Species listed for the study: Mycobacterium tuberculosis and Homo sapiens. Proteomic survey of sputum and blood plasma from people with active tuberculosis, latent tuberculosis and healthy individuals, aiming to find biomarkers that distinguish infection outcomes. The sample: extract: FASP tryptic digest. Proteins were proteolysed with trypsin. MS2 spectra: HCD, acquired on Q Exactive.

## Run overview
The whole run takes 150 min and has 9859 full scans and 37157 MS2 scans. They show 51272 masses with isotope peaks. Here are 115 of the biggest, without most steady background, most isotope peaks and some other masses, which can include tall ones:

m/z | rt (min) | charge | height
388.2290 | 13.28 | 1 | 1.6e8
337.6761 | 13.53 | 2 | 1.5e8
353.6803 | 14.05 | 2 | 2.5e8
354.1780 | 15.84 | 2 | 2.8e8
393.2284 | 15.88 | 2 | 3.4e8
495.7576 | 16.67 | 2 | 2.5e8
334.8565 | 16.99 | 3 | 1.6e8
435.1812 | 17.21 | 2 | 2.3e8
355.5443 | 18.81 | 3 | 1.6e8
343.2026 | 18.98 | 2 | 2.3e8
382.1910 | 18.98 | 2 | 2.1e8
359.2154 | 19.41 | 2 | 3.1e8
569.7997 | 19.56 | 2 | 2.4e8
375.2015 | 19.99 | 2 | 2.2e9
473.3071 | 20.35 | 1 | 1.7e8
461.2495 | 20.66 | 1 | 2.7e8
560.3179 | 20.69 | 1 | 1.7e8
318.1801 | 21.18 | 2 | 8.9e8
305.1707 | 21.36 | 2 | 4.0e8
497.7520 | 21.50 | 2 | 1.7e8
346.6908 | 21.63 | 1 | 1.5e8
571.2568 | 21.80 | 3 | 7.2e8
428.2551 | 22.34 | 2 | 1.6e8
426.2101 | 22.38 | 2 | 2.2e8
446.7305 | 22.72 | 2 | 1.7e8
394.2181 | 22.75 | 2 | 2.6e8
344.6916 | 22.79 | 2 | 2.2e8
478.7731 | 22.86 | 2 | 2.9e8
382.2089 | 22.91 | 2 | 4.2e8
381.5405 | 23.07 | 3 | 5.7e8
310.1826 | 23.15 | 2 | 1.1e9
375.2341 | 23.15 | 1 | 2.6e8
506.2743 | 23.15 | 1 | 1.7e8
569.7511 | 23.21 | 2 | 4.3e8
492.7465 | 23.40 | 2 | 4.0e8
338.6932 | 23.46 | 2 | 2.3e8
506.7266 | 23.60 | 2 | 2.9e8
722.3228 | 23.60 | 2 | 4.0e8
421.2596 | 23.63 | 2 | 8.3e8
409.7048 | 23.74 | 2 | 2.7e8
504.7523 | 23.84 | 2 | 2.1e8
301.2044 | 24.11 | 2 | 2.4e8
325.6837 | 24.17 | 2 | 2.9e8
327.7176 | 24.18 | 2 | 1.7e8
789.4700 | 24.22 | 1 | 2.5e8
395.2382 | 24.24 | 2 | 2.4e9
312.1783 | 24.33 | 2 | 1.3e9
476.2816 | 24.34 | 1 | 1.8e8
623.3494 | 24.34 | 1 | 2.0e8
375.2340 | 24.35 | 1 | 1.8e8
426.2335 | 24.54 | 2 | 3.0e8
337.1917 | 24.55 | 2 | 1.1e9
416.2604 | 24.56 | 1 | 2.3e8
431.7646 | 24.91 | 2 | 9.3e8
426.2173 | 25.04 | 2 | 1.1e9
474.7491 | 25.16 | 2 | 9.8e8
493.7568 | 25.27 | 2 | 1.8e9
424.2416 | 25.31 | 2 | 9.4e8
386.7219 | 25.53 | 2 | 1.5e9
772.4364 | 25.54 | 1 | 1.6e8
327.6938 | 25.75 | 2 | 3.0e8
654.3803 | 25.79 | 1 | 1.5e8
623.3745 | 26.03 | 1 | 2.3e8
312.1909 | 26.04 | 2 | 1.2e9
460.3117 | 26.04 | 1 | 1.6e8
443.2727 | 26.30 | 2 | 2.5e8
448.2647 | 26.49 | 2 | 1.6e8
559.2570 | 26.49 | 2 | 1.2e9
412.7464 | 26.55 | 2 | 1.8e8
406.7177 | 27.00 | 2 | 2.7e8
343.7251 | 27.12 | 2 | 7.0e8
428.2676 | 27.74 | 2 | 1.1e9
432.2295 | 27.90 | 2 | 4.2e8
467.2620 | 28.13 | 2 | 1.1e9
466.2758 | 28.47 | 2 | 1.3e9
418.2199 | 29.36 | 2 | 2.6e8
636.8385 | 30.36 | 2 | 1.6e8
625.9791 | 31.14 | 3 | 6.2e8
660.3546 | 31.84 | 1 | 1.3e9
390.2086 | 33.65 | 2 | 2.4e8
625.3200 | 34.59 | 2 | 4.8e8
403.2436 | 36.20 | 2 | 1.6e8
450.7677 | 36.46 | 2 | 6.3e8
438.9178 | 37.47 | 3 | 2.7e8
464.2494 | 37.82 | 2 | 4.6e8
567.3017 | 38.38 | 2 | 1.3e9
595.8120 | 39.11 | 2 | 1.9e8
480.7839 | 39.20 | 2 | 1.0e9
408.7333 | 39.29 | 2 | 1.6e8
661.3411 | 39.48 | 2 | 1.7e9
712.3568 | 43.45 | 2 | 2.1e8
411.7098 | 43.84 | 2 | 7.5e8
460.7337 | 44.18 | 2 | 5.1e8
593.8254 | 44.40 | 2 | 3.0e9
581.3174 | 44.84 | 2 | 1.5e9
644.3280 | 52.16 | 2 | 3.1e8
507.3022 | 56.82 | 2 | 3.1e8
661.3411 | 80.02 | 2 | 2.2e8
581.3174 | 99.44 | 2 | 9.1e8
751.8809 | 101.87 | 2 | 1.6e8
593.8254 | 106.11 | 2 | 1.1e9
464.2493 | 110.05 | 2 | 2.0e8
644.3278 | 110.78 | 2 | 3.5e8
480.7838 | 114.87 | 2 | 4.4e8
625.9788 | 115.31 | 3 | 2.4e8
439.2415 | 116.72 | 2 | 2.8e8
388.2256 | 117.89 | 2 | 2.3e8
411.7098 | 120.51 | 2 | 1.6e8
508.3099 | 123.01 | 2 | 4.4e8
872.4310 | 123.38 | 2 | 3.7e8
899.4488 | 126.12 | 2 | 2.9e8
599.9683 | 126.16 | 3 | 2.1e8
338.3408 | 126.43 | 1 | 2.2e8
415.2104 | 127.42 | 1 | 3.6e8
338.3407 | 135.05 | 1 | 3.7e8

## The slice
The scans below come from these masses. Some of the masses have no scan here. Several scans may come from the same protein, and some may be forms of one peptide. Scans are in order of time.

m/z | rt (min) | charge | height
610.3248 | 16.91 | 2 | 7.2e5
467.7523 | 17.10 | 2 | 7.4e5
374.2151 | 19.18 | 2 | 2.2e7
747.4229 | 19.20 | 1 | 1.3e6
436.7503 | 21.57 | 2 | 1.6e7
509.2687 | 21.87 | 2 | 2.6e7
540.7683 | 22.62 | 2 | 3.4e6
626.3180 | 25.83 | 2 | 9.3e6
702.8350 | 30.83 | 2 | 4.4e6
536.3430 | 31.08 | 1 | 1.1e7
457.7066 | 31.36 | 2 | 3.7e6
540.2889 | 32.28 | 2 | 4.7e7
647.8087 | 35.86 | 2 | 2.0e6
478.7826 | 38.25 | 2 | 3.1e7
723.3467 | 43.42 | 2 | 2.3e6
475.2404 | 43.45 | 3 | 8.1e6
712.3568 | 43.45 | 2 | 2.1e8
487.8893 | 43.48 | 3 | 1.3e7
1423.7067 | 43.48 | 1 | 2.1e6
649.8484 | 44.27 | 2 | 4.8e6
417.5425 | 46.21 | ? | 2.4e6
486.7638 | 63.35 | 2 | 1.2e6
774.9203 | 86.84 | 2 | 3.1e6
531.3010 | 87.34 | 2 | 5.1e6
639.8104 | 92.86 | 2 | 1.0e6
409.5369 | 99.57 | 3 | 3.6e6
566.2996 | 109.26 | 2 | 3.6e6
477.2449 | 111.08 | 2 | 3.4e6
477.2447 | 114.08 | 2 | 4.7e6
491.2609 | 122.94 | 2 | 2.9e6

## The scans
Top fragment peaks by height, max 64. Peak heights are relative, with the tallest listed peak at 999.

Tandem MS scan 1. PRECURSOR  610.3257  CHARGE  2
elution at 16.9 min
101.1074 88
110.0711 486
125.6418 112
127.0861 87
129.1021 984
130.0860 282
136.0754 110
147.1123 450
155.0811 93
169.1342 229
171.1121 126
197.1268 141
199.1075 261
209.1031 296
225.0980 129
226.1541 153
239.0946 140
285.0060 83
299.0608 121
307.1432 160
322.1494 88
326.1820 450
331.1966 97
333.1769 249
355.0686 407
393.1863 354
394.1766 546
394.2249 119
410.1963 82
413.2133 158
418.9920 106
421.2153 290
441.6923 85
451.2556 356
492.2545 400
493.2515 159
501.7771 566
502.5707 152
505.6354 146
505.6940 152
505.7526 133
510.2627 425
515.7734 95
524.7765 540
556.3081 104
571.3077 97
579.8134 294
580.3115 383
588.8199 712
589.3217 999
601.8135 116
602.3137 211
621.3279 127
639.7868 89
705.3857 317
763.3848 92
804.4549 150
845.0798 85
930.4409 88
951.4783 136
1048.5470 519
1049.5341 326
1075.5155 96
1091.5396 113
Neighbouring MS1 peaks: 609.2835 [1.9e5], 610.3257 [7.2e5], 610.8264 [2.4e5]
What each peak is:
147.1123,y1+
307.1432,y2+
394.1766,y3+
493.2515,y4+
621.3279,y5+
951.4783,y9+
1048.5470,y10+
524.7765,y10++
326.1820,b3+
413.2133,b4+
129.1021,y1-H2O+
130.0860,y1-NH3+
515.7734,y10-H2O++
601.8135,precursor-NH3++
556.3081,int PGSSVK
101.1074,immonium K
Call: (+43.01)-KPGSSVKVSC(+57.02)K (65%); or K(+43.01)PGSSVKVSC(+57.02)K (25%)
The doubt is over which residue is modified.
Protein: Immunoglobulin heavy variable 1-69 (IGHV1-69, P01742) (or a close relative)

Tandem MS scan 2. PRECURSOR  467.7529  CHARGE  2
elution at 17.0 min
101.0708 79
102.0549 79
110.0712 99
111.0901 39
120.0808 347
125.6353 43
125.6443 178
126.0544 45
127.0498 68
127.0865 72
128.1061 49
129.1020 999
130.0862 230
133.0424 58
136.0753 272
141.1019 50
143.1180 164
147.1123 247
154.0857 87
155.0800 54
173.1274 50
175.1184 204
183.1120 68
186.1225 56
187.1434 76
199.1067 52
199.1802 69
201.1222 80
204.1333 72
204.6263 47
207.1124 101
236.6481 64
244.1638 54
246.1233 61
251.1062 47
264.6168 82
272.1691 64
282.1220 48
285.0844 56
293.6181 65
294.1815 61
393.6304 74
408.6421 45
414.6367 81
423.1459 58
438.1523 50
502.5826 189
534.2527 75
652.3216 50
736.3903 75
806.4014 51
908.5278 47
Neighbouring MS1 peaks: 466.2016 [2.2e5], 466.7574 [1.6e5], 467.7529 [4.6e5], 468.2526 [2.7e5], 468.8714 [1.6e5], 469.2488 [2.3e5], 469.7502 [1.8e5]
What each peak is:
147.1123,y1+
294.1815,y2+
652.3216,y5+
806.4014,y7+
186.1225,b2+
129.1020,y1-H2O+
130.0862,y1-NH3+
534.2527,y4-NH3+
101.0708,immonium Q
102.0549,immonium E
120.0808,immonium F
Call: KGPTQEFK (99%)
Protein: Alpha-2-macroglobulin (A2M, P01023)

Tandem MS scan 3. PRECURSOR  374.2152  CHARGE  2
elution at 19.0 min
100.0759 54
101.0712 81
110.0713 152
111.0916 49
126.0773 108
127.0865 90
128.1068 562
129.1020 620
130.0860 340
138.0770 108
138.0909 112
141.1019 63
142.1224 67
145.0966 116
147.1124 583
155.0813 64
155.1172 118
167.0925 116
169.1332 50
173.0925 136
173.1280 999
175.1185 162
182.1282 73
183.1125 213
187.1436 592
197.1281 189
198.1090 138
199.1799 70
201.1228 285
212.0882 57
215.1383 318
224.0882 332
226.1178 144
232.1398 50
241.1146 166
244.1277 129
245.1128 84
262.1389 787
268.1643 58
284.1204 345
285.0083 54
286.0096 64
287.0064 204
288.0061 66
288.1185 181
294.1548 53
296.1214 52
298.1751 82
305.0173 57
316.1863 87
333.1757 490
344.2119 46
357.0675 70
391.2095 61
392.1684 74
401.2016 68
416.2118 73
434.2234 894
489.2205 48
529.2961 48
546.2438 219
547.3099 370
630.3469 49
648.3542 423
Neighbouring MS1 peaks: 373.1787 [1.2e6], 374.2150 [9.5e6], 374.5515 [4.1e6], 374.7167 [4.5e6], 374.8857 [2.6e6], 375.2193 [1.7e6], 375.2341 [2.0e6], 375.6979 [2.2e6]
What each peak is:
147.1124,y1+
262.1389,y2+
333.1757,y3+
434.2234,y4+
547.3099,y5+
648.3542,y6+
201.1228,b2+
129.1020,y1-H2O+
130.0860,y1-NH3+
244.1277,y2-H2O+
245.1128,y2-NH3+
416.2118,y4-H2O+
529.2961,y5-H2O+
630.3469,y6-H2O+
183.1125,b2-H2O+
173.1280,a2+
145.0966,int TA-CO
155.0813,int TA-H2O
173.0925,int TA
187.1436,int TI-CO
197.1281,int TI-H2O
215.1383,int TI
288.1185,int TAD
298.1751,int TIT-H2O
316.1863,int TIT
401.2016,int ITAD
Call: VTITADK (99%)
Protein: Immunoglobulin heavy variable 1-69 (IGHV1-69, P01742) (or a close relative)

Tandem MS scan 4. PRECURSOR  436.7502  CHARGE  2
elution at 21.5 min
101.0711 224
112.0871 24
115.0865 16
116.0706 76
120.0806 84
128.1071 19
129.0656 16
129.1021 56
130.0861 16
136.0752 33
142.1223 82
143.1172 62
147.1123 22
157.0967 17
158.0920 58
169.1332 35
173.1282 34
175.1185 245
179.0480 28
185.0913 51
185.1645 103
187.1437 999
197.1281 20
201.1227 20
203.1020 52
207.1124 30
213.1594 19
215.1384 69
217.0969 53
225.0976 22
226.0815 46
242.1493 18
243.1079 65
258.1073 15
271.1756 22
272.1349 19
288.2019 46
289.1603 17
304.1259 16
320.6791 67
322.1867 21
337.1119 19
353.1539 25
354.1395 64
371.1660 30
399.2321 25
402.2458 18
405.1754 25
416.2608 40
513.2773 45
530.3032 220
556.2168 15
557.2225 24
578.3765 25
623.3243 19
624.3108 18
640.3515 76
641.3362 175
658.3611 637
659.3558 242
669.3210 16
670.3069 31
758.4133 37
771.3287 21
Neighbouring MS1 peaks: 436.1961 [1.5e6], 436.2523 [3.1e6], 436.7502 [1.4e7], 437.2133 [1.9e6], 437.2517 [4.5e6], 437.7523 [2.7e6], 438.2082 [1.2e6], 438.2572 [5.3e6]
What each peak is:
175.1185,y1+
288.2019,y2+
416.2608,y3+
530.3032,y4+
658.3611,y5+
215.1384,b2+
158.0920,y1-NH3+
271.1756,y2-NH3+
399.2321,y3-NH3+
513.2773,y4-NH3+
641.3362,y5-NH3+
197.1281,b2-H2O+
187.1437,a2+
242.1493,int IQ
243.1079,int QN
371.1660,int QNQ
101.0711,immonium Q
112.0871,immonium R-NH3
Call: TIQNQLR (99%)
Protein: Integrin alpha-M (ITGAM, P11215)

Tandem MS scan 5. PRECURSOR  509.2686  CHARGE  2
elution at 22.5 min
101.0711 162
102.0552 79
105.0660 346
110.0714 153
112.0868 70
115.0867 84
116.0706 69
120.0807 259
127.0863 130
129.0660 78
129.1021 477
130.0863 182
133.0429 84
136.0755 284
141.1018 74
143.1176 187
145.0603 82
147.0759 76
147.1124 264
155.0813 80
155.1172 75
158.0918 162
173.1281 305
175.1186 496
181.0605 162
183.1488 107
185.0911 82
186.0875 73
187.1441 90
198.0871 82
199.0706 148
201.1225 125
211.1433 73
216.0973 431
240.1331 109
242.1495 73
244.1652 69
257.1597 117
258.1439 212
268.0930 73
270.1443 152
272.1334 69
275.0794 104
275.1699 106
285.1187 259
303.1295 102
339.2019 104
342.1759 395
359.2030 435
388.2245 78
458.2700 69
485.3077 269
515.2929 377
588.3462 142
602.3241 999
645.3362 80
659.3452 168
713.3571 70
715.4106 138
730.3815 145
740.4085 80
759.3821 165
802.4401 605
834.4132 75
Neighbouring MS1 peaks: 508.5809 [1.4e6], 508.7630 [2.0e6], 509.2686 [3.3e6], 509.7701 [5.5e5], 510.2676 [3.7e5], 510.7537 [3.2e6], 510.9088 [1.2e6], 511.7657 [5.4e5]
What each peak is:
175.1186,y1+
359.2030,y3+
458.2700,y4+
515.2929,y5+
602.3241,y6+
715.4106,y7+
802.4401,y8+
216.0973,b2+
303.1295,b3+
158.0918,y1-NH3+
342.1759,y3-NH3+
198.0871,b2-H2O+
199.0706,b2-NH3+
285.1187,b3-H2O+
145.0603,int SG
173.1281,int SI-CO
185.0911,int PS
201.1225,int SI
240.1331,int ISG-H2O
258.1439,int ISG
101.0711,immonium Q
112.0868,immonium R-NH3
Call: SQSISGVPSR (99%)
Protein: Immunoglobulin kappa variable 6D-21 (IGKV6D-21, A0A0A0MT36) (or a close relative)

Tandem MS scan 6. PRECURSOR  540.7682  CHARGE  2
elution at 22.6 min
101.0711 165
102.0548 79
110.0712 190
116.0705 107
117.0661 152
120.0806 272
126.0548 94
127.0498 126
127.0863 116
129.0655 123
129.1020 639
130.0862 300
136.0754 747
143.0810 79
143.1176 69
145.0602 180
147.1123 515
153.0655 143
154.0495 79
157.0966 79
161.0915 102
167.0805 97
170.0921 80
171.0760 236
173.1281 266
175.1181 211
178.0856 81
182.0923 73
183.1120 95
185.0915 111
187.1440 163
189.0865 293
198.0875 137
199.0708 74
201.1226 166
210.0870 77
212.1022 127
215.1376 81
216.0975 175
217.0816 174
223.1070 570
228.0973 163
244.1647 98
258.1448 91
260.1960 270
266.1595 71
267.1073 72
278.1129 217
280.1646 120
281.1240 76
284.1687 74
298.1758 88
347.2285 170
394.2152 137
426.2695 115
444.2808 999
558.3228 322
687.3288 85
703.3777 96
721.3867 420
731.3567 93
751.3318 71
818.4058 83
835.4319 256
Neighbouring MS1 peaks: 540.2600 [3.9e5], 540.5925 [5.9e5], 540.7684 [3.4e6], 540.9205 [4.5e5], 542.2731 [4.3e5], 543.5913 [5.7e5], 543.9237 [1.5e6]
What each peak is:
147.1123,y1+
260.1960,y2+
347.2285,y3+
444.2808,y4+
558.3228,y5+
721.3867,y6+
835.4319,y7+
145.0602,b2+
129.1020,y1-H2O+
130.0862,y1-NH3+
426.2695,y4-H2O+
703.3777,y6-H2O+
818.4058,y7-NH3+
127.0498,b2-H2O+
228.0973,b3-H2O+
117.0661,a2+
157.0966,int PS-CO
161.0915,int ST-CO
167.0805,int PS-H2O
171.0760,int ST-H2O
173.1281,int SL-CO
183.1120,int SL-H2O
185.0915,int PS
189.0865,int ST
198.0875,int TN-H2O
201.1226,int SL
212.1022,int NP
216.0975,int TN
278.1129,int NY
280.1646,int PSL-H2O
298.1758,int PSL
136.0754,immonium Y
Call: GSTNYNPSLK (99%)
Protein: Immunoglobulin heavy variable 4-34 (IGHV4-34, P06331) (or a close relative)

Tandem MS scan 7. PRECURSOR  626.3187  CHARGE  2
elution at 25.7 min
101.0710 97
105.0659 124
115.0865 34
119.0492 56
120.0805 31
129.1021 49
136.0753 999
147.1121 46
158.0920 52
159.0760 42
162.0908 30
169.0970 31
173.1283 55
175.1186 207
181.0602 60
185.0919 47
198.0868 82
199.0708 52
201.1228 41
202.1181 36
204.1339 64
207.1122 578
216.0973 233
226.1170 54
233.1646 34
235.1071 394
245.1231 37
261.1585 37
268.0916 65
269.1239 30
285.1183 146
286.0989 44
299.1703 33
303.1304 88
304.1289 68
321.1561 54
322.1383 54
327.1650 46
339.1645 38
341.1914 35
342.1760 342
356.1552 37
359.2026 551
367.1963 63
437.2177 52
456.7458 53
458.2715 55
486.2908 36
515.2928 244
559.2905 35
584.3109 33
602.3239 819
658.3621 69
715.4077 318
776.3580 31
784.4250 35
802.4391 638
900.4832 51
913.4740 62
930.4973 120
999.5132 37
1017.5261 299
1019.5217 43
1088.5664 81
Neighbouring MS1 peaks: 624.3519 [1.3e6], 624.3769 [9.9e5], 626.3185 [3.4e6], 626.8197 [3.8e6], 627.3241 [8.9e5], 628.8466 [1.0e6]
Relative to scan 5, the neutral mass is about 234.10 Da heavier. Shared peaks include scan 5's y1+, y3+, y4+, y5+, y6+, y7+ and y8+.
What each peak is:
175.1186,y1+
359.2026,y3+
458.2715,y4+
515.2928,y5+
602.3239,y6+
715.4077,y7+
802.4391,y8+
930.4973,y9+
1017.5261,y10+
1088.5664,y11+
235.1071,b2+
322.1383,b3+
158.0920,y1-NH3+
245.1231,y2-NH3+
341.1914,y3-H2O+
342.1760,y3-NH3+
584.3109,y6-H2O+
784.4250,y8-H2O+
913.4740,y9-NH3+
456.7458,y9-H2O++
999.5132,y10-H2O+
304.1289,b3-H2O+
776.3580,b8-H2O+
207.1122,a2+
159.0760,int AS
173.1283,int SI-CO
185.0919,int PS
198.0868,int SQ-H2O
201.1228,int SI
216.0973,int SQ
285.1183,int SQS-H2O
303.1304,int SQS
101.0710,immonium Q
136.0753,immonium Y
Call: YASQSISGVPSR (99%)
Protein: Immunoglobulin kappa variable 6D-21 (IGKV6D-21, A0A0A0MT36) (or a close relative)

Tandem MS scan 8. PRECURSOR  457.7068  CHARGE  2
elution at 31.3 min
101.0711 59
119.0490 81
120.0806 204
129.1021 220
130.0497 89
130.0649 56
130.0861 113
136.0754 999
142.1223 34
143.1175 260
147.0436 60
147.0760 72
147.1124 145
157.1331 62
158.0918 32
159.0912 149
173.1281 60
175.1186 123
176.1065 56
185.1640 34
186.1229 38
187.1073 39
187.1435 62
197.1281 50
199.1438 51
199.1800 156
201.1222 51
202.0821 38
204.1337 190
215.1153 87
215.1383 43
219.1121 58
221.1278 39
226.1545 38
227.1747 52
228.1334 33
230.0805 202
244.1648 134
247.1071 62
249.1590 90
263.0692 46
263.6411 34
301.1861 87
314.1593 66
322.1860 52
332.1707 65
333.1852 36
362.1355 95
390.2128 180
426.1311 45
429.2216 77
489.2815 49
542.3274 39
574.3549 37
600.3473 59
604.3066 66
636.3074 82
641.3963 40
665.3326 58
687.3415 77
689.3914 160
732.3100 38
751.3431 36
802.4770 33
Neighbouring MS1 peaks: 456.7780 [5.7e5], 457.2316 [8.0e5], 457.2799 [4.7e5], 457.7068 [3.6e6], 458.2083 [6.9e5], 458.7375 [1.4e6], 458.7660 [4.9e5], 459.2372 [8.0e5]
What each peak is:
147.1124,y1+
204.1337,y2+
390.2128,y3+
489.2815,y4+
604.3066,y5+
751.3431,y6+
426.1311,b3+
129.1021,y1-H2O+
130.0861,y1-NH3+
186.1229,y2-H2O+
187.1073,y2-NH3+
687.3415,y6-CH4SO+
247.1071,b2-CH4SO+
362.1355,b3-CH4SO+
136.0754,immonium Y
159.0912,immonium W
Call: YM(+15.99)DVWGK (99%)
Protein: Immunoglobulin mu heavy chain (P0DOX6)

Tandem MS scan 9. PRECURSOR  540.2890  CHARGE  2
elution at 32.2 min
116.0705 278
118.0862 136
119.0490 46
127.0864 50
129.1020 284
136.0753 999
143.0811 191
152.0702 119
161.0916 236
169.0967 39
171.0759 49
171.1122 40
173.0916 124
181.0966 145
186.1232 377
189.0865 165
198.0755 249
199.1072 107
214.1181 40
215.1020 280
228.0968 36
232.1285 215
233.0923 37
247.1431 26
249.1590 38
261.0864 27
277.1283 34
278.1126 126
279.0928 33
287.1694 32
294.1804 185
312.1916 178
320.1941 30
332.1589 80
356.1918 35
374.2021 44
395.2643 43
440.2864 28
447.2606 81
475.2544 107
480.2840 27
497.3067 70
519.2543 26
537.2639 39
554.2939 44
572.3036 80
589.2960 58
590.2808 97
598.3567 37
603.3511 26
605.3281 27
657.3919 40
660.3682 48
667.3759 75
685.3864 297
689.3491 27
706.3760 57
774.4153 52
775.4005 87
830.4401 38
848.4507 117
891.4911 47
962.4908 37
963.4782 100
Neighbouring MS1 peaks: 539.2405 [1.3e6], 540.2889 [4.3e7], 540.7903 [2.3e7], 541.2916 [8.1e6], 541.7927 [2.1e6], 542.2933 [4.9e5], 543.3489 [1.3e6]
What each peak is:
118.0862,y1+
232.1285,y2+
706.3760,y6+
891.4911,y8+
189.0865,b2+
374.2021,b4+
572.3036,b6+
685.3864,b7+
848.4507,b8+
962.4908,b9+
214.1181,y2-H2O+
215.1020,y2-NH3+
689.3491,y6-NH3+
171.0759,b2-H2O+
228.0968,b3-H2O+
356.1918,b4-H2O+
554.2939,b6-H2O+
667.3759,b7-H2O+
830.4401,b8-H2O+
161.0916,a2+
657.3919,a7+
171.1122,int PT-CO
181.0966,int PT-H2O
186.1232,int GK
199.1072,int PT
278.1126,int YN
287.1694,int TGK
294.1804,int PTL-H2O
312.1916,int PTL
440.2864,int KPTL
475.2544,int PTLY
589.2960,int PTLYN
136.0753,immonium Y
Call: STGKPTLYNV (99%)
Protein: Immunoglobulin mu heavy chain (P0DOX6)

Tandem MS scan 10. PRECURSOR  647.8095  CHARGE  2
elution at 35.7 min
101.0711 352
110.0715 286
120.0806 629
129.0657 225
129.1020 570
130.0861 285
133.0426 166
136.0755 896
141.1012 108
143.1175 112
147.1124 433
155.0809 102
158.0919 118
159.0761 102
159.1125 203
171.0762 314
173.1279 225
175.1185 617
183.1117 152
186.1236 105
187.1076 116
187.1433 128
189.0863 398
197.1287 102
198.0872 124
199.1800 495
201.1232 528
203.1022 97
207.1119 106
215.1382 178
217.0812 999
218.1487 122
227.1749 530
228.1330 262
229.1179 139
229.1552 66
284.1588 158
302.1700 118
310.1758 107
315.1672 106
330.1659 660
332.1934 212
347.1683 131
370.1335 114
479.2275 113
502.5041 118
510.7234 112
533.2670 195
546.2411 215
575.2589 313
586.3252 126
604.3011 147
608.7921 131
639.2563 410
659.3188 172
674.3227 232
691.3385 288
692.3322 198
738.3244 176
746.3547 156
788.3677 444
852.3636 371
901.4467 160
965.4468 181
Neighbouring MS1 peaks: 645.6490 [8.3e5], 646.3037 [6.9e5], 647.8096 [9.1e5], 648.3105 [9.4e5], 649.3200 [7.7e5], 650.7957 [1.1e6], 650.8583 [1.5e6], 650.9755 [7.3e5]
What each peak is:
147.1124,y1+
218.1487,y2+
332.1934,y3+
479.2275,y4+
639.2563,y5+
738.3244,y6+
852.3636,y7+
965.4468,y8+
217.0812,b2+
330.1659,b3+
129.1020,y1-H2O+
130.0861,y1-NH3+
201.1232,y2-NH3+
315.1672,y3-NH3+
575.2589,y5-CH4SO+
674.3227,y6-CH4SO+
788.3677,y7-CH4SO+
901.4467,y8-CH4SO+
189.0863,a2+
302.1700,a3+
133.0426,immonium C(cam)
Call: TDLLNVC(+57.02)M(+15.99)NAK (99%)
Protein: Folate receptor gamma (FOLR3, P41439)

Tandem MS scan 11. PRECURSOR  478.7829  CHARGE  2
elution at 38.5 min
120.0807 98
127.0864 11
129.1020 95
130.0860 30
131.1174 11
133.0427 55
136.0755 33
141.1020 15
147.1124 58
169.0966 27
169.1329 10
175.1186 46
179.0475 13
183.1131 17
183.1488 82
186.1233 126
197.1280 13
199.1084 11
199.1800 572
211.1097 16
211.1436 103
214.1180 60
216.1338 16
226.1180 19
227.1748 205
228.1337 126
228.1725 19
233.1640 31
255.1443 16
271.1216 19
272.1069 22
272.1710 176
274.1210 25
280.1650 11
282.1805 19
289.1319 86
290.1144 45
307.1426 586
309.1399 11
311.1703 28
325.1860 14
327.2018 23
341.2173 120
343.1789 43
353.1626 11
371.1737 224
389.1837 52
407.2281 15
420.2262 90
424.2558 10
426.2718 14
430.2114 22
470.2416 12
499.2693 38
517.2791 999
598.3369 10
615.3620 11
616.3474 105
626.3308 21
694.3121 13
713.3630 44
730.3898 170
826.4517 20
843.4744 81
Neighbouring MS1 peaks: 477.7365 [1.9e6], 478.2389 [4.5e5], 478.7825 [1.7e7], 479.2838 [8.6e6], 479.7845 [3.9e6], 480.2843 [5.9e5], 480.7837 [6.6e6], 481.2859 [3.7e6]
What each peak is:
147.1124,y1+
307.1426,y2+
420.2262,y3+
517.2791,y4+
616.3474,y5+
730.3898,y6+
843.4744,y7+
227.1748,b2+
341.2173,b3+
129.1020,y1-H2O+
130.0860,y1-NH3+
289.1319,y2-H2O+
290.1144,y2-NH3+
499.2693,y4-H2O+
713.3630,y6-NH3+
826.4517,y7-NH3+
199.1800,a2+
169.1329,int VP-CO
183.1488,int PL-CO
186.1233,int NV-CO
197.1280,int VP
211.1436,int PL
214.1180,int NV
228.1337,int LN
274.1210,int LC(+57.02)
311.1703,int NVP
327.2018,int LNV
371.1737,int PLC(+57.02)
424.2558,int LNVP
470.2416,int VPLC(+57.02)
133.0427,immonium C(cam)
Call: ILNVPLC(+57.02)K (99%)
Protein: Folate receptor gamma (FOLR3, P41439)

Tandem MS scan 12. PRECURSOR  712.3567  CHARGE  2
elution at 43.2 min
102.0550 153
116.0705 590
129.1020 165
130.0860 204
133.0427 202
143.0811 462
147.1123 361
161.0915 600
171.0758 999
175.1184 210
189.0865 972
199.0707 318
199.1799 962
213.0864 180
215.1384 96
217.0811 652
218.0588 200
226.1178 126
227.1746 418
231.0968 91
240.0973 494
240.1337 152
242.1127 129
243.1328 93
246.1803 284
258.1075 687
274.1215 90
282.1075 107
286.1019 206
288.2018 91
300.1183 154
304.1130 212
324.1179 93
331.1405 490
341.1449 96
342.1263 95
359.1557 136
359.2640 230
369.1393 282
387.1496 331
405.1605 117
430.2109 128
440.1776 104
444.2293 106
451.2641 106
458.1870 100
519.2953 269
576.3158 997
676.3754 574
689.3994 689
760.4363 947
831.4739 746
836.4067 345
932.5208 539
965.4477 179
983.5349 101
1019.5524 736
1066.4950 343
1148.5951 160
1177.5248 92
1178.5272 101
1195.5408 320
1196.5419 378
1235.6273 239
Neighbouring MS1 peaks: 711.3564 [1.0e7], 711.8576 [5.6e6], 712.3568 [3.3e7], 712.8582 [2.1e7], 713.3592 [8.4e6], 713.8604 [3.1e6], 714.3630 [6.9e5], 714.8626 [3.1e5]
What each peak is:
147.1123,y1+
246.1803,y2+
359.2640,y3+
519.2953,y4+
576.3158,y5+
689.3994,y6+
760.4363,y7+
831.4739,y8+
932.5208,y9+
1019.5524,y10+
1148.5951,y11+
1235.6273,y12+
189.0865,b2+
405.1605,b4+
1178.5272,b12+
129.1020,y1-H2O+
130.0860,y1-NH3+
171.0758,b2-H2O+
258.1075,b3-H2O+
387.1496,b4-H2O+
161.0915,a2+
143.0811,int AA
199.0707,int SE-H2O
217.0811,int SE
218.0588,int GC(+57.02)
274.1215,int C(+57.02)L
286.1019,int SES-H2O
304.1130,int SES
331.1405,int LGC(+57.02)
430.2109,int GC(+57.02)LV
444.2293,int LGC(+57.02)L
102.0550,immonium E
133.0427,immonium C(cam)
Call: STSESTAALGC(+57.02)LVK (99%)
Protein: Immunoglobulin heavy constant gamma 2 (IGHG2, P01859) (or a close relative)

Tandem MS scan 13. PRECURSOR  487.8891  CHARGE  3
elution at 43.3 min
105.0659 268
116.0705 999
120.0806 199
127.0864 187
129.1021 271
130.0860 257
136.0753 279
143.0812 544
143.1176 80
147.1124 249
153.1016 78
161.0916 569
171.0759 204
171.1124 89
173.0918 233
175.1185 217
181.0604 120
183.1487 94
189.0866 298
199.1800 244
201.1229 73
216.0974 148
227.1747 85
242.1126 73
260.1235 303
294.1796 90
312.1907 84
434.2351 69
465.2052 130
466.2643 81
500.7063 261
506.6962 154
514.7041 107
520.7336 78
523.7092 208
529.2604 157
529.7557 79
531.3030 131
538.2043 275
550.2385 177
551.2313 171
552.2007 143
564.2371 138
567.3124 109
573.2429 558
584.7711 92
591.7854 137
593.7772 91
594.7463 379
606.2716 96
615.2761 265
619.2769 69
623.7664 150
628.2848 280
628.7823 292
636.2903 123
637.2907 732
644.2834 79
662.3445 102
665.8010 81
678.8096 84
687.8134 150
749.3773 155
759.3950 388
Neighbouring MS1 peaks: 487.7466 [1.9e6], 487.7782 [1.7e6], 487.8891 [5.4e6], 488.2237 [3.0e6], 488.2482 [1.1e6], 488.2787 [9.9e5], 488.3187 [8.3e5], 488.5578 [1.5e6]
What each peak is:
147.1124,y1+
593.7772,y11++
637.2907,y12++
687.8134,y13++
189.0866,b2+
129.1021,y1-H2O+
130.0860,y1-NH3+
584.7711,y11-H2O++
628.2848,y12-H2O++
628.7823,y12-NH3++
678.8096,y13-H2O++
171.0759,b2-H2O+
161.0916,a2+
242.1126,int STA-H2O
260.1235,int STA
Call: STSESTAALGC(+57.02)LVK with a calcium ion in place of two protons (+37.947 Da) (unlocalised) (35%); or another sequence or form (65%)
Protein: Immunoglobulin heavy constant gamma 2 (IGHG2, P01859) (or a close relative), if the peptide is right

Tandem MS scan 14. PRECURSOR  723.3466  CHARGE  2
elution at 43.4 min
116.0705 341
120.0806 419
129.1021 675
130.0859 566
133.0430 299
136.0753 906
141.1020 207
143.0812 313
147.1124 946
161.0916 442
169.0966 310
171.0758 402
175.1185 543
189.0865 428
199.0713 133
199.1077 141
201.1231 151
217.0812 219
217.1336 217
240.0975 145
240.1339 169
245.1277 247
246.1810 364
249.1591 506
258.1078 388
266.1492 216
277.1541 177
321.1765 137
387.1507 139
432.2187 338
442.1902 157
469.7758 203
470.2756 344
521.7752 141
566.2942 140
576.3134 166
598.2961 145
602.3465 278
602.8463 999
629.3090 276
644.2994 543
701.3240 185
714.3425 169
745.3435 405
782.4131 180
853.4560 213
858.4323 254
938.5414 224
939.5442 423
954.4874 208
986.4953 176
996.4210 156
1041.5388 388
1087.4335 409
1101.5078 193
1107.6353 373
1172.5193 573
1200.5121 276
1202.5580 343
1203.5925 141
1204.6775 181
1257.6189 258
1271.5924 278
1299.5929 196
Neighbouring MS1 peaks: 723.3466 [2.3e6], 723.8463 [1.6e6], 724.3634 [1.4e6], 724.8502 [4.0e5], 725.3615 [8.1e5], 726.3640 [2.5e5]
What each peak is: -
Call: none found

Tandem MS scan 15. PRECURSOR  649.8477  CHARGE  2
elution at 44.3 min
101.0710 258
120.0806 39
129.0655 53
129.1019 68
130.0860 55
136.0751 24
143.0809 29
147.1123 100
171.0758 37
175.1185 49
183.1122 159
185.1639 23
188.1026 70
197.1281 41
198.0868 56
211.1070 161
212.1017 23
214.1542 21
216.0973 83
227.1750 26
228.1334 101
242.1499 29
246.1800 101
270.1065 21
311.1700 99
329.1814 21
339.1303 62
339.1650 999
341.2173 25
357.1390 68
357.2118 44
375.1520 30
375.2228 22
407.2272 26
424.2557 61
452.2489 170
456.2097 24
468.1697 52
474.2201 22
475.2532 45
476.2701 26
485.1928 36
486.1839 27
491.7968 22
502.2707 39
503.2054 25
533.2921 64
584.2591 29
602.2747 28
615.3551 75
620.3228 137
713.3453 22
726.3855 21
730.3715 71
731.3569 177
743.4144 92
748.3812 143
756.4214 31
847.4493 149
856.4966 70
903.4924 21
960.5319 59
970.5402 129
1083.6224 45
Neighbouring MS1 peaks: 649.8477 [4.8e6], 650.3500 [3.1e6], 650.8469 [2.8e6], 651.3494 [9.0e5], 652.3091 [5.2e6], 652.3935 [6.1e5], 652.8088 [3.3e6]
What each peak is:
175.1185,y1+
502.2707,y4+
743.4144,y6+
216.0973,b2+
726.3855,y6-NH3+
198.0868,b2-H2O+
188.1026,a2+
101.0710,immonium Q
Call: TNPRSIQNNVR (55%); or another sequence or form (45%)
Protein: Inter-alpha-trypsin inhibitor heavy chain H4 (ITIH4, Q14624), if the peptide is right

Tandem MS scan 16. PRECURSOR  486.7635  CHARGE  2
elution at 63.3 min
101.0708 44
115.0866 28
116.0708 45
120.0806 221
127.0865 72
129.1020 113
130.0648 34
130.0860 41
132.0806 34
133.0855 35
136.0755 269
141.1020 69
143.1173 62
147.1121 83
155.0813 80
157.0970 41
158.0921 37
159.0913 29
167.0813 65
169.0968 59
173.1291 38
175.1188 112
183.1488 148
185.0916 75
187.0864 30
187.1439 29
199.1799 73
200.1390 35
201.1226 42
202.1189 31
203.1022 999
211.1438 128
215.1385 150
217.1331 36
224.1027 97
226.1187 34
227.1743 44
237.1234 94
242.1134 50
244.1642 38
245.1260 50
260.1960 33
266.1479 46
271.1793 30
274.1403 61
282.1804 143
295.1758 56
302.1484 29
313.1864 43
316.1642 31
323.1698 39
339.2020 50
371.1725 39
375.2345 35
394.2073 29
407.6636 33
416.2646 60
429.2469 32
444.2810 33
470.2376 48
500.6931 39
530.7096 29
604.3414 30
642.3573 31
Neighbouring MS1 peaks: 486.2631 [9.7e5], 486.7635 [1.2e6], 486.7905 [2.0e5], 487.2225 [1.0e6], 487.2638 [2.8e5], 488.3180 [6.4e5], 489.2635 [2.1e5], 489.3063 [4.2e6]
What each peak is: -
Call: unidentified

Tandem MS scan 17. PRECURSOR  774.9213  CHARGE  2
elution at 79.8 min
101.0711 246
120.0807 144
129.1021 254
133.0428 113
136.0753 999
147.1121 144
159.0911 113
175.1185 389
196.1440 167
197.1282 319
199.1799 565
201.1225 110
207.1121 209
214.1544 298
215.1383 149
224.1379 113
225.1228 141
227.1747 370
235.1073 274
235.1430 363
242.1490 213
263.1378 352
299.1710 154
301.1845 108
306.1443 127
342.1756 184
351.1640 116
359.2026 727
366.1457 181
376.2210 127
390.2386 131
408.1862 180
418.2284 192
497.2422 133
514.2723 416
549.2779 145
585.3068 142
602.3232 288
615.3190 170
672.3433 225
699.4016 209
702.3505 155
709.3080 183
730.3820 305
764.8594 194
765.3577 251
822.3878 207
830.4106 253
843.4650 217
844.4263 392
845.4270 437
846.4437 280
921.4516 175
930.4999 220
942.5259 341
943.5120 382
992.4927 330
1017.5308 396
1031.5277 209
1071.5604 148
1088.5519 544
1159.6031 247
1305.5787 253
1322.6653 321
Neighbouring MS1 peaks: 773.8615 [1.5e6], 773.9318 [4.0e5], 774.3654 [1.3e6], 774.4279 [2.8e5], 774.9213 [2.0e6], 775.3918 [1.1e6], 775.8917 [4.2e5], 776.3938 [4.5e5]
What each peak is:
175.1185,y1+
359.2026,y3+
602.3232,y6+
730.3820,y7+
843.4650,y8+
930.4999,y9+
1017.5308,y10+
1159.6031,y12+
1322.6653,y13+
227.1747,b2+
390.2386,b3+
342.1756,y3-NH3+
199.1799,a2+
306.1443,int YAA
101.0711,immonium Q
136.0753,immonium Y
Call: LIYAASSLQSGVPSR (99%)
Protein: Immunoglobulin kappa variable 1-39 (IGKV1-39, P01597) (or a close relative)
Likely interfering peptide: QLGC(+57.02)GWATSAPGNAR, 2+, precursor 773.36. Ions: b2+ 242.1490, b3+ 299.1710, y5+ 514.2723, y6+ 585.3068, y7+ 672.3433, y9+ 844.4263

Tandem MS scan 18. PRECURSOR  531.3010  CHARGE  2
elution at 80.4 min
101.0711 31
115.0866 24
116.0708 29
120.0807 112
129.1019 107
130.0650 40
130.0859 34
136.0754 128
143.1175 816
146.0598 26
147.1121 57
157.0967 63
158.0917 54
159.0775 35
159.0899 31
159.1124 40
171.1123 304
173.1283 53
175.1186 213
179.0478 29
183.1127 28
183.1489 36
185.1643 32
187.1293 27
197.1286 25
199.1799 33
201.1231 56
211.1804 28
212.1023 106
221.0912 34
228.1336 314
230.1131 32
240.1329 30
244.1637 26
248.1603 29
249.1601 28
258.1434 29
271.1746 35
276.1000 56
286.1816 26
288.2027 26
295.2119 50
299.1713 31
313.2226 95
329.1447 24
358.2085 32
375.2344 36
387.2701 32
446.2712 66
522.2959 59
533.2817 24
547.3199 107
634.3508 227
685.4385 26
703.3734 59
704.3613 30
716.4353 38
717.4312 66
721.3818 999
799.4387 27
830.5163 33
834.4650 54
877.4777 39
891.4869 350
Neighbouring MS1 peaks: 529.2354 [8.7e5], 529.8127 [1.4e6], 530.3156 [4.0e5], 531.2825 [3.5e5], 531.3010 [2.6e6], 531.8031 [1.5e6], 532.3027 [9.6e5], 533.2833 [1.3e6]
What each peak is:
175.1186,y1+
288.2027,y2+
375.2344,y3+
446.2712,y4+
547.3199,y5+
634.3508,y6+
721.3818,y7+
834.4650,y8+
891.4869,y9+
171.1123,b2+
228.1336,b3+
158.0917,y1-NH3+
271.1746,y2-NH3+
358.2085,y3-NH3+
703.3734,y7-H2O+
704.3613,y7-NH3+
143.1175,a2+
522.2959,precursor-H2O++
159.0775,int AS
173.1283,int IS-CO
183.1127,int IS-H2O
201.1231,int IS
240.1329,int GIS-H2O
258.1434,int GIS
Call: GLGISSTASLR (99%)
Protein: Alpha-2-macroglobulin (A2M, P01023) (or a close relative)

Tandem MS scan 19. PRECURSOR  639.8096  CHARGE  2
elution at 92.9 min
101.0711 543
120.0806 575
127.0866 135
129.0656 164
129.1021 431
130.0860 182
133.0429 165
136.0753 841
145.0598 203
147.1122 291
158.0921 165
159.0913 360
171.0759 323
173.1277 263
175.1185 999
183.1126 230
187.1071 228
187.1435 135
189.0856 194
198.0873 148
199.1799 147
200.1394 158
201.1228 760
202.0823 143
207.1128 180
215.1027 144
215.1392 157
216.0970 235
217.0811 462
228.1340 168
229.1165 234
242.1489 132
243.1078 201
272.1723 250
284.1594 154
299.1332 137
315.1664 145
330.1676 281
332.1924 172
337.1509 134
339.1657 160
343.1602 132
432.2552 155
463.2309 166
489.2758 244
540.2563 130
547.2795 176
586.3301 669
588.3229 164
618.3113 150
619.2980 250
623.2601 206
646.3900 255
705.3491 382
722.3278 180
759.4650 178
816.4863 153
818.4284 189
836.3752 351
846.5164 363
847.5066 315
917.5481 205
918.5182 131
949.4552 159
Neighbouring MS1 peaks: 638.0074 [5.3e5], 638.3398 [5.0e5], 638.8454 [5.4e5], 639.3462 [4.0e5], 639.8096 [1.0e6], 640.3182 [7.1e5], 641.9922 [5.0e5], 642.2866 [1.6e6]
Relative to scan 10, this peptide measures about 16.00 Da lighter. The peaks in common include scan 10's b2+, b3+, y1+ and y3+. Shifted by that mass: that scan's y4+ to 463.2309, y5+ to 623.2601, y6+ to 722.3278, y7+ to 836.3752, y8+ to 949.4552.
What each peak is:
147.1122,y1+
332.1924,y3+
463.2309,y4+
623.2601,y5+
722.3278,y6+
836.3752,y7+
949.4552,y8+
217.0811,b2+
330.1676,b3+
129.1021,y1-H2O+
130.0860,y1-NH3+
200.1394,y2-H2O+
201.1228,y2-NH3+
315.1664,y3-NH3+
540.2563,b5-NH3+
189.0856,a2+
133.0429,immonium C(cam)
Call: TDLLNVC(+57.02)MNAK (99%)
Protein: Folate receptor gamma (FOLR3, P41439)

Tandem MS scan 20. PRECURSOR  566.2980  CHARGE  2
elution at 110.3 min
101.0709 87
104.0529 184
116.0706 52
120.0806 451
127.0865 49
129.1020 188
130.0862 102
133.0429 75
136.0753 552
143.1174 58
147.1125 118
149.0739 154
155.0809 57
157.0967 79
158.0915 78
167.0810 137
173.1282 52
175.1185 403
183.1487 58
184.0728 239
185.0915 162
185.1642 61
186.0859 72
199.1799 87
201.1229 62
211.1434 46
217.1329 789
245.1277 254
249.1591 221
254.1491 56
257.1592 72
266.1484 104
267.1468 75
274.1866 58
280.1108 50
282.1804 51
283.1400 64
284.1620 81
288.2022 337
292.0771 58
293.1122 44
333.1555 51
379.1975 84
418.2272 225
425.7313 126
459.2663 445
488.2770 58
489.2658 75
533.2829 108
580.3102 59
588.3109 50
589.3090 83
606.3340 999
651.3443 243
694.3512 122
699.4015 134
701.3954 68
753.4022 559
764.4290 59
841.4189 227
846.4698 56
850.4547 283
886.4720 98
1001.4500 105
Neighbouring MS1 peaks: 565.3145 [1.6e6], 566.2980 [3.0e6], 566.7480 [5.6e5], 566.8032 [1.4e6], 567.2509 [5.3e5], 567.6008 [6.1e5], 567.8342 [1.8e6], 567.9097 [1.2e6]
What each peak is:
175.1185,y1+
274.1866,y2+
459.2663,y4+
606.3340,y5+
753.4022,y6+
850.4547,y7+
425.7313,y7++
379.1975,b4+
158.0915,y1-NH3+
257.1592,y2-NH3+
589.3090,y5-NH3+
254.1491,a3+
333.1555,int FGQ
101.0709,immonium Q
120.0806,immonium F
Call: (-17.03)-QGIPFFGQVR (99%)
Protein: Alpha-2-macroglobulin (A2M, P01023)

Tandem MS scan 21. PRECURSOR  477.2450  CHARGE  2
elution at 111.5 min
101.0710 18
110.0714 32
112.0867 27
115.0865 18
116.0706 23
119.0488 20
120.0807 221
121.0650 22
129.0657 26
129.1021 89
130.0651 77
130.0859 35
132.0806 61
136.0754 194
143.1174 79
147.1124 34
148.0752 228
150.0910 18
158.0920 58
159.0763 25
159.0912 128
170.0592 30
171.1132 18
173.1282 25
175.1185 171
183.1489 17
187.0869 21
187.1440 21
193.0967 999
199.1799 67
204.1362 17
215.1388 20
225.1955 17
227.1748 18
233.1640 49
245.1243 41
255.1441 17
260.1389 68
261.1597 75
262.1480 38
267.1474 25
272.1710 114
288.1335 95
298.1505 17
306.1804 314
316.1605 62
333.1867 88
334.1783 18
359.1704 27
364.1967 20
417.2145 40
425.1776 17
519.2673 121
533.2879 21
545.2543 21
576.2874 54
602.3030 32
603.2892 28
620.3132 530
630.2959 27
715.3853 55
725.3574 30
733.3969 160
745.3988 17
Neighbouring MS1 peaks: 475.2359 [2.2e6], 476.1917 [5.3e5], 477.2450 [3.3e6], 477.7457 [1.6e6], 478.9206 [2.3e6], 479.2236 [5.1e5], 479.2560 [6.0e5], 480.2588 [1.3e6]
What each peak is:
333.1867,y2+
519.2673,y3+
620.3132,y4+
733.3969,y5+
187.0869,y1-H2O+
602.3030,y4-H2O+
715.3853,y5-H2O+
316.1605,b3-H2O+
417.2145,b4-H2O+
603.2892,b5-H2O+
193.0967,a2+
306.1804,a3+
143.1174,int GL-CO
171.1132,int GL
187.1440,int LT-CO
215.1388,int LT
260.1389,int TW-CO
288.1335,int TW
136.0754,immonium Y
159.0912,immonium W
Call: YGLTWKW (95%)
Protein: Dehydrogenase (A4S10_01515, A0A045J463, Mycobacterium tuberculosis)

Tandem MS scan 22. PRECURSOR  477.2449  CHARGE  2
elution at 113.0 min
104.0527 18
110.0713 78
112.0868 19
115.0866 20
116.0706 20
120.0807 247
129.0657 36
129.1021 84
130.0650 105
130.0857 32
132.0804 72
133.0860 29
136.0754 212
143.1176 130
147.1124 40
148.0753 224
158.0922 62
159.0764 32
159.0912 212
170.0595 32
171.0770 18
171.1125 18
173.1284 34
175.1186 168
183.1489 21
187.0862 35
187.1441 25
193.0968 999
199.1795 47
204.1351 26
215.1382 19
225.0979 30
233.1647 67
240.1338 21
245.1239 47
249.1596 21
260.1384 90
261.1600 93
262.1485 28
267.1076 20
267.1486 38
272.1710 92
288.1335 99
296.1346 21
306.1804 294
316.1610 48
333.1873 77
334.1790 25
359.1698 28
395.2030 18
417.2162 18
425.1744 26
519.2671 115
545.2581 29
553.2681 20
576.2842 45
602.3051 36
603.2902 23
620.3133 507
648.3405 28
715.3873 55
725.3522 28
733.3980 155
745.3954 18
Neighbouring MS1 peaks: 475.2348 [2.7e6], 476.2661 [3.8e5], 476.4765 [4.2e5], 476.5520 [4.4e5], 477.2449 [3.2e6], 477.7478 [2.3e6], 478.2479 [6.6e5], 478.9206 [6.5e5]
Same precursor as scan 21. Recurring here: scan 21's y2+, y3+, y4+ and y5+.
What each peak is:
333.1873,y2+
519.2671,y3+
620.3133,y4+
733.3980,y5+
187.0862,y1-H2O+
602.3051,y4-H2O+
715.3873,y5-H2O+
316.1610,b3-H2O+
603.2902,b5-H2O+
193.0968,a2+
306.1804,a3+
143.1176,int GL-CO
171.1125,int GL
187.1441,int LT-CO
215.1382,int LT
260.1384,int TW-CO
288.1335,int TW
136.0754,immonium Y
159.0912,immonium W
Call: YGLTWKW (95%)
Protein: Dehydrogenase (A4S10_01515, A0A045J463, Mycobacterium tuberculosis)

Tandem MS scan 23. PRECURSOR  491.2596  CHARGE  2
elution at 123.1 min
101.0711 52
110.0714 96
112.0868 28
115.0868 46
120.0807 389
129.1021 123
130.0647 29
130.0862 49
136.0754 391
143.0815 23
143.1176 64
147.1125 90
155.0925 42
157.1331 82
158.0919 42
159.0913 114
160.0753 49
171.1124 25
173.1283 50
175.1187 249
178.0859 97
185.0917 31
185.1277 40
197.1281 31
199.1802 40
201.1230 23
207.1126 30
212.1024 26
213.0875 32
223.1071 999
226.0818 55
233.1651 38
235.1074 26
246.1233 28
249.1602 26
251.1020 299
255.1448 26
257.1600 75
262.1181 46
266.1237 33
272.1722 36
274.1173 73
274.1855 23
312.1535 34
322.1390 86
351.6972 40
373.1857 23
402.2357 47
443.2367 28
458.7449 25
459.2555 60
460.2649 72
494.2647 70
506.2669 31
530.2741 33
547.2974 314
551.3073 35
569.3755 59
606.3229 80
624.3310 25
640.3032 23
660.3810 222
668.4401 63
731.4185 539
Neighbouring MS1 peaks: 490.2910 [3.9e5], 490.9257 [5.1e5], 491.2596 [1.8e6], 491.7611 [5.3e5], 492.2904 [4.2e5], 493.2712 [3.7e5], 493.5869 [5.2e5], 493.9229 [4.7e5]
What each peak is:
175.1187,y1+
274.1855,y2+
460.2649,y3+
547.2974,y4+
660.3810,y5+
731.4185,y6+
251.1020,b2+
322.1390,b3+
158.0919,y1-NH3+
257.1600,y2-NH3+
443.2367,y3-NH3+
530.2741,y4-NH3+
223.1071,a2+
157.1331,int AI-CO
173.1283,int IS-CO
185.1277,int AI
201.1230,int IS
207.1126,int YA-CO
235.1074,int YA
246.1233,int SW-CO
274.1173,int SW
373.1857,int SWV
112.0868,immonium R-NH3
136.0754,immonium Y
159.0913,immonium W
Call: SYAISWVR (99%)
Protein: Immunoglobulin heavy variable 1-69 (IGHV1-69, P01742) (or a close relative)

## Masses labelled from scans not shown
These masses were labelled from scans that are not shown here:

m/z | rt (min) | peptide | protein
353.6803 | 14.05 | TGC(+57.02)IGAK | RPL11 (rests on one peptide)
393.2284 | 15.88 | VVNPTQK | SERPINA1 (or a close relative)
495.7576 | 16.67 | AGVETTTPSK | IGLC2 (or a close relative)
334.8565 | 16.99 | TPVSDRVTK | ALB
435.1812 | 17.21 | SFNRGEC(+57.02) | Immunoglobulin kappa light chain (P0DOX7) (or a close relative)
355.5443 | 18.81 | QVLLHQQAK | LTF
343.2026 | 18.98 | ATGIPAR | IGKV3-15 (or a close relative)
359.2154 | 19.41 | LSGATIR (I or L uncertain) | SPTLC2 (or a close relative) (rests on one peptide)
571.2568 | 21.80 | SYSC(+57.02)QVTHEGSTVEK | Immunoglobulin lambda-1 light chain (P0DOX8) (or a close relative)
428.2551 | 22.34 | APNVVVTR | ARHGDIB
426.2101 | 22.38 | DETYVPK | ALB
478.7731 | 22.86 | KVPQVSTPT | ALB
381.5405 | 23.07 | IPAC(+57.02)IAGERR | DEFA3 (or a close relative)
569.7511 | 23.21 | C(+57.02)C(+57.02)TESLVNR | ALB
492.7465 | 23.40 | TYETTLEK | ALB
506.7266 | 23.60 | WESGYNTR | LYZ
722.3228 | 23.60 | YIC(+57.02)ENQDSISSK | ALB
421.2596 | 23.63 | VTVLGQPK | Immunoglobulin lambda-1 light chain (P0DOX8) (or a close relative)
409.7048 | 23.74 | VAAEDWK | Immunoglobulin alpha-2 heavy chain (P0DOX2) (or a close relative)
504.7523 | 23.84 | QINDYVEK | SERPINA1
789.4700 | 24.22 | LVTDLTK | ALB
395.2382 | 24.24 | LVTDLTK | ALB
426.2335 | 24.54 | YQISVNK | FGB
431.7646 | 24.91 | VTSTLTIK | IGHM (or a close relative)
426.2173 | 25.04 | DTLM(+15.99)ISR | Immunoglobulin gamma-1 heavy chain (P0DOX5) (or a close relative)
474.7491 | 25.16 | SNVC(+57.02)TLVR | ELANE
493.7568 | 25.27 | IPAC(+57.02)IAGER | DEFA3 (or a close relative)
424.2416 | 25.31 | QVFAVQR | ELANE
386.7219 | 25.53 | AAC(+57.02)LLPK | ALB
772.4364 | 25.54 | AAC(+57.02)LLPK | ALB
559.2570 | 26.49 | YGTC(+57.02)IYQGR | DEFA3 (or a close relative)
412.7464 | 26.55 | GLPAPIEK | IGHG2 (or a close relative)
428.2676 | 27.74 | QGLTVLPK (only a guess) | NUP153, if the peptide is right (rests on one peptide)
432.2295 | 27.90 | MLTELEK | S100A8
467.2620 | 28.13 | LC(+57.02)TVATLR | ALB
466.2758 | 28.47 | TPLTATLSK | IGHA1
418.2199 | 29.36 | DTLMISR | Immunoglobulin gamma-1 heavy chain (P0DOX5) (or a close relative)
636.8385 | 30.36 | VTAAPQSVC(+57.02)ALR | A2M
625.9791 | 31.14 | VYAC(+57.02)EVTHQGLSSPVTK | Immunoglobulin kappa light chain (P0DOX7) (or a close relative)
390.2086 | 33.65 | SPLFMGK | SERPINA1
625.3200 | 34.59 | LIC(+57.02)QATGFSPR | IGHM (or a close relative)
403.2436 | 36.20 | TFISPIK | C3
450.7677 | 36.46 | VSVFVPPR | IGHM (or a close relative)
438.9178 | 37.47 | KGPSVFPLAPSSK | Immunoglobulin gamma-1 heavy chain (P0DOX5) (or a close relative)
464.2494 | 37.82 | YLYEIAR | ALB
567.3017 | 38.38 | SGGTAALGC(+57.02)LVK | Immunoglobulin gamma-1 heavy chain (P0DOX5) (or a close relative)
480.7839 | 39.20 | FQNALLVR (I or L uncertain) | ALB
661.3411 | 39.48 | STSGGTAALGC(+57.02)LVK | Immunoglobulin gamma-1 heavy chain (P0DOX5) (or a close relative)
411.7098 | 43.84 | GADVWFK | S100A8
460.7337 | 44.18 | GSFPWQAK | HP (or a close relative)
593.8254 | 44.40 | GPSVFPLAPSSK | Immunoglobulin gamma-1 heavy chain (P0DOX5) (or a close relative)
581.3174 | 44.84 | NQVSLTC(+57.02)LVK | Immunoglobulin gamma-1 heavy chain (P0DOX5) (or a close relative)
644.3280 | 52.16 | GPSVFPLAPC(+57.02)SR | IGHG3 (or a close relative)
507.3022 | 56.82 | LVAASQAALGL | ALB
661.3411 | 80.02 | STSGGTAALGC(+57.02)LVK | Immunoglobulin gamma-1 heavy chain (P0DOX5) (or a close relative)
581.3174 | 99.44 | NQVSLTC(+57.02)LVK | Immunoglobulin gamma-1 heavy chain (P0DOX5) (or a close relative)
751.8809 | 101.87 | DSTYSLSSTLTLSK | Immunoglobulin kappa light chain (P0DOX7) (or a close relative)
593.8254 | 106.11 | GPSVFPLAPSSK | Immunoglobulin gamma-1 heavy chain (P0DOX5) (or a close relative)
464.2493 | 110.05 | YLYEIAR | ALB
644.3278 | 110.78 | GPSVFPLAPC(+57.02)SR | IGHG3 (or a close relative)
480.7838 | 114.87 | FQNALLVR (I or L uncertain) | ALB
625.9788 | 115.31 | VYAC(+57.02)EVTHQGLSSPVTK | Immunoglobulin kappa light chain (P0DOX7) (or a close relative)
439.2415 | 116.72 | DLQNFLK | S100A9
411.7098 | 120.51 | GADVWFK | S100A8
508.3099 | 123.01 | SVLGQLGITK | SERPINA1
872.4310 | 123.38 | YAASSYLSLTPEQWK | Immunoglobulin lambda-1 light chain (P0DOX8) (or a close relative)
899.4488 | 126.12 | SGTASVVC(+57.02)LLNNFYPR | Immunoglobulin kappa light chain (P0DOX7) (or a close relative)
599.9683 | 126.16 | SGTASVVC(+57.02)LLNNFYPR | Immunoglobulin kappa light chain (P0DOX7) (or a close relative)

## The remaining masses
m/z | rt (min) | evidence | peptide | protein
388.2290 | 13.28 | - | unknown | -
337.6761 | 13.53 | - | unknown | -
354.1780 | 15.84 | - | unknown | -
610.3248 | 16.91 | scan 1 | (+43.01)-KPGSSVKVSC(+57.02)K (site uncertain) | IGHV1-69 (or a close relative)
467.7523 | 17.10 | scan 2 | KGPTQEFK | A2M
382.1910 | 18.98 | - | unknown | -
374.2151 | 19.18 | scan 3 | VTITADK | IGHV1-69 (or a close relative)
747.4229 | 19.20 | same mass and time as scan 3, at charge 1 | VTITADK | IGHV1-69 (or a close relative)
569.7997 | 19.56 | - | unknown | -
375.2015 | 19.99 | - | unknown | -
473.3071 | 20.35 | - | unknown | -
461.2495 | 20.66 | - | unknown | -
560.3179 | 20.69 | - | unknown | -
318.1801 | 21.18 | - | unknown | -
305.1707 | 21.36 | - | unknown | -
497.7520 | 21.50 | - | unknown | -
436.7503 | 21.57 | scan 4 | TIQNQLR | ITGAM
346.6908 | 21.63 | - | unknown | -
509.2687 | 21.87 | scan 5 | SQSISGVPSR | IGKV6D-21 (or a close relative)
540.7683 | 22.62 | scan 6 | GSTNYNPSLK | IGHV4-34 (or a close relative)
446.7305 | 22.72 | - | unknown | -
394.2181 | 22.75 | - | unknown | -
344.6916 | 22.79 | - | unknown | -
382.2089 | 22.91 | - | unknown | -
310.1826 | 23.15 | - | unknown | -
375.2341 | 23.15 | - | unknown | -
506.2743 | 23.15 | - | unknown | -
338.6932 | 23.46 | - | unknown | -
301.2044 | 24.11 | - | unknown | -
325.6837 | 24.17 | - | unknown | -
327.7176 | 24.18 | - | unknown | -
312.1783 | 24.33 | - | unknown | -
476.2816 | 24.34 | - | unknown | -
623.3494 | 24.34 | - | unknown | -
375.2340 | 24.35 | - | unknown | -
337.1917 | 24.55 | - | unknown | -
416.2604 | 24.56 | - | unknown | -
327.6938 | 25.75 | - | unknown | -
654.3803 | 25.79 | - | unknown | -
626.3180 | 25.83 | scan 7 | YASQSISGVPSR | IGKV6D-21 (or a close relative)
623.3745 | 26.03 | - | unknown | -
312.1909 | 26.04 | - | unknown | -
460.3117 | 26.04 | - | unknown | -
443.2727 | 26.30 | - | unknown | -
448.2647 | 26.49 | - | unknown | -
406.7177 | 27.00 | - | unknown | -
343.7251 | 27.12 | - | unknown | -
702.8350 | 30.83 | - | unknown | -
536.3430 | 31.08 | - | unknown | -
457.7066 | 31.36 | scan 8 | YM(+15.99)DVWGK | Immunoglobulin mu heavy chain (P0DOX6)
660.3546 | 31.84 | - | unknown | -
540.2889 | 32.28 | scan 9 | STGKPTLYNV | Immunoglobulin mu heavy chain (P0DOX6)
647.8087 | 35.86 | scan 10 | TDLLNVC(+57.02)M(+15.99)NAK | FOLR3
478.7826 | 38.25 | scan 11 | ILNVPLC(+57.02)K | FOLR3
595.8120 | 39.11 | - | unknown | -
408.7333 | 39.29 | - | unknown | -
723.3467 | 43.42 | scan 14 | unknown | -
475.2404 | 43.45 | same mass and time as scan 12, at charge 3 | STSESTAALGC(+57.02)LVK | IGHG2 (or a close relative)
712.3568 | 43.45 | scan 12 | STSESTAALGC(+57.02)LVK | IGHG2 (or a close relative)
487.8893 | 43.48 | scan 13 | STSESTAALGC(+57.02)LVK and a calcium ion in place of two protons (+37.947 Da), position not fixed by the fragments (only a guess) | IGHG2 (or a close relative), if the peptide is right
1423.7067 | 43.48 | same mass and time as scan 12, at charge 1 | STSESTAALGC(+57.02)LVK | IGHG2 (or a close relative)
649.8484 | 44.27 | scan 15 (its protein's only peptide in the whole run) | TNPRSIQNNVR (uncertain) | ITIH4, if the peptide is right (rests on one peptide)
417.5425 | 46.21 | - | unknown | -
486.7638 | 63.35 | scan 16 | unknown | -
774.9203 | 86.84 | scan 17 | LIYAASSLQSGVPSR | IGKV1-39 (or a close relative)
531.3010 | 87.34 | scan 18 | GLGISSTASLR | A2M (or a close relative)
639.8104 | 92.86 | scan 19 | TDLLNVC(+57.02)MNAK | FOLR3
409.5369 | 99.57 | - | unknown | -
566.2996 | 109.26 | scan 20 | (-17.03)-QGIPFFGQVR | A2M
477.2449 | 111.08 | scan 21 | YGLTWKW | Dehydrogenase (A0A045J463)
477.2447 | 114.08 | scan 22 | YGLTWKW | Dehydrogenase (A0A045J463)
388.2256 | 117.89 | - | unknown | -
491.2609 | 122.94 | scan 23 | SYAISWVR | IGHV1-69 (or a close relative)
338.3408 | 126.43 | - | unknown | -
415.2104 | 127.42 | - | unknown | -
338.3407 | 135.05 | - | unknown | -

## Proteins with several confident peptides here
- Scans 1, 3 and 23: 3 peptides of Immunoglobulin heavy variable 1-69 (IGHV1-69, P01742). These scans cover residues 32-42, 50-57 and 87-93 of its 117 residues. Each could also come from a close relative.
- Scans 2, 18 and 20: 3 peptides of Alpha-2-macroglobulin (A2M, P01023). These scans cover residues 108-115, 361-370 and 777-787 of its 1474 residues. 1 of the peptides could also come from a close relative.
- Scans 5 and 7: 2 peptides of Immunoglobulin kappa variable 6D-21 (IGKV6D-21, A0A0A0MT36). These scans cover residues 69-80 of its 114 residues. Each could also come from a close relative.
- Scans 8 and 9: 2 peptides of Immunoglobulin mu heavy chain (P0DOX6). These scans cover residues 112-118 and 555-564 of its 576 residues.
- Scans 10, 11 and 19: 2 peptides of Folate receptor gamma (FOLR3, P41439). These scans cover residues 31-41 and 129-136 of its 245 residues.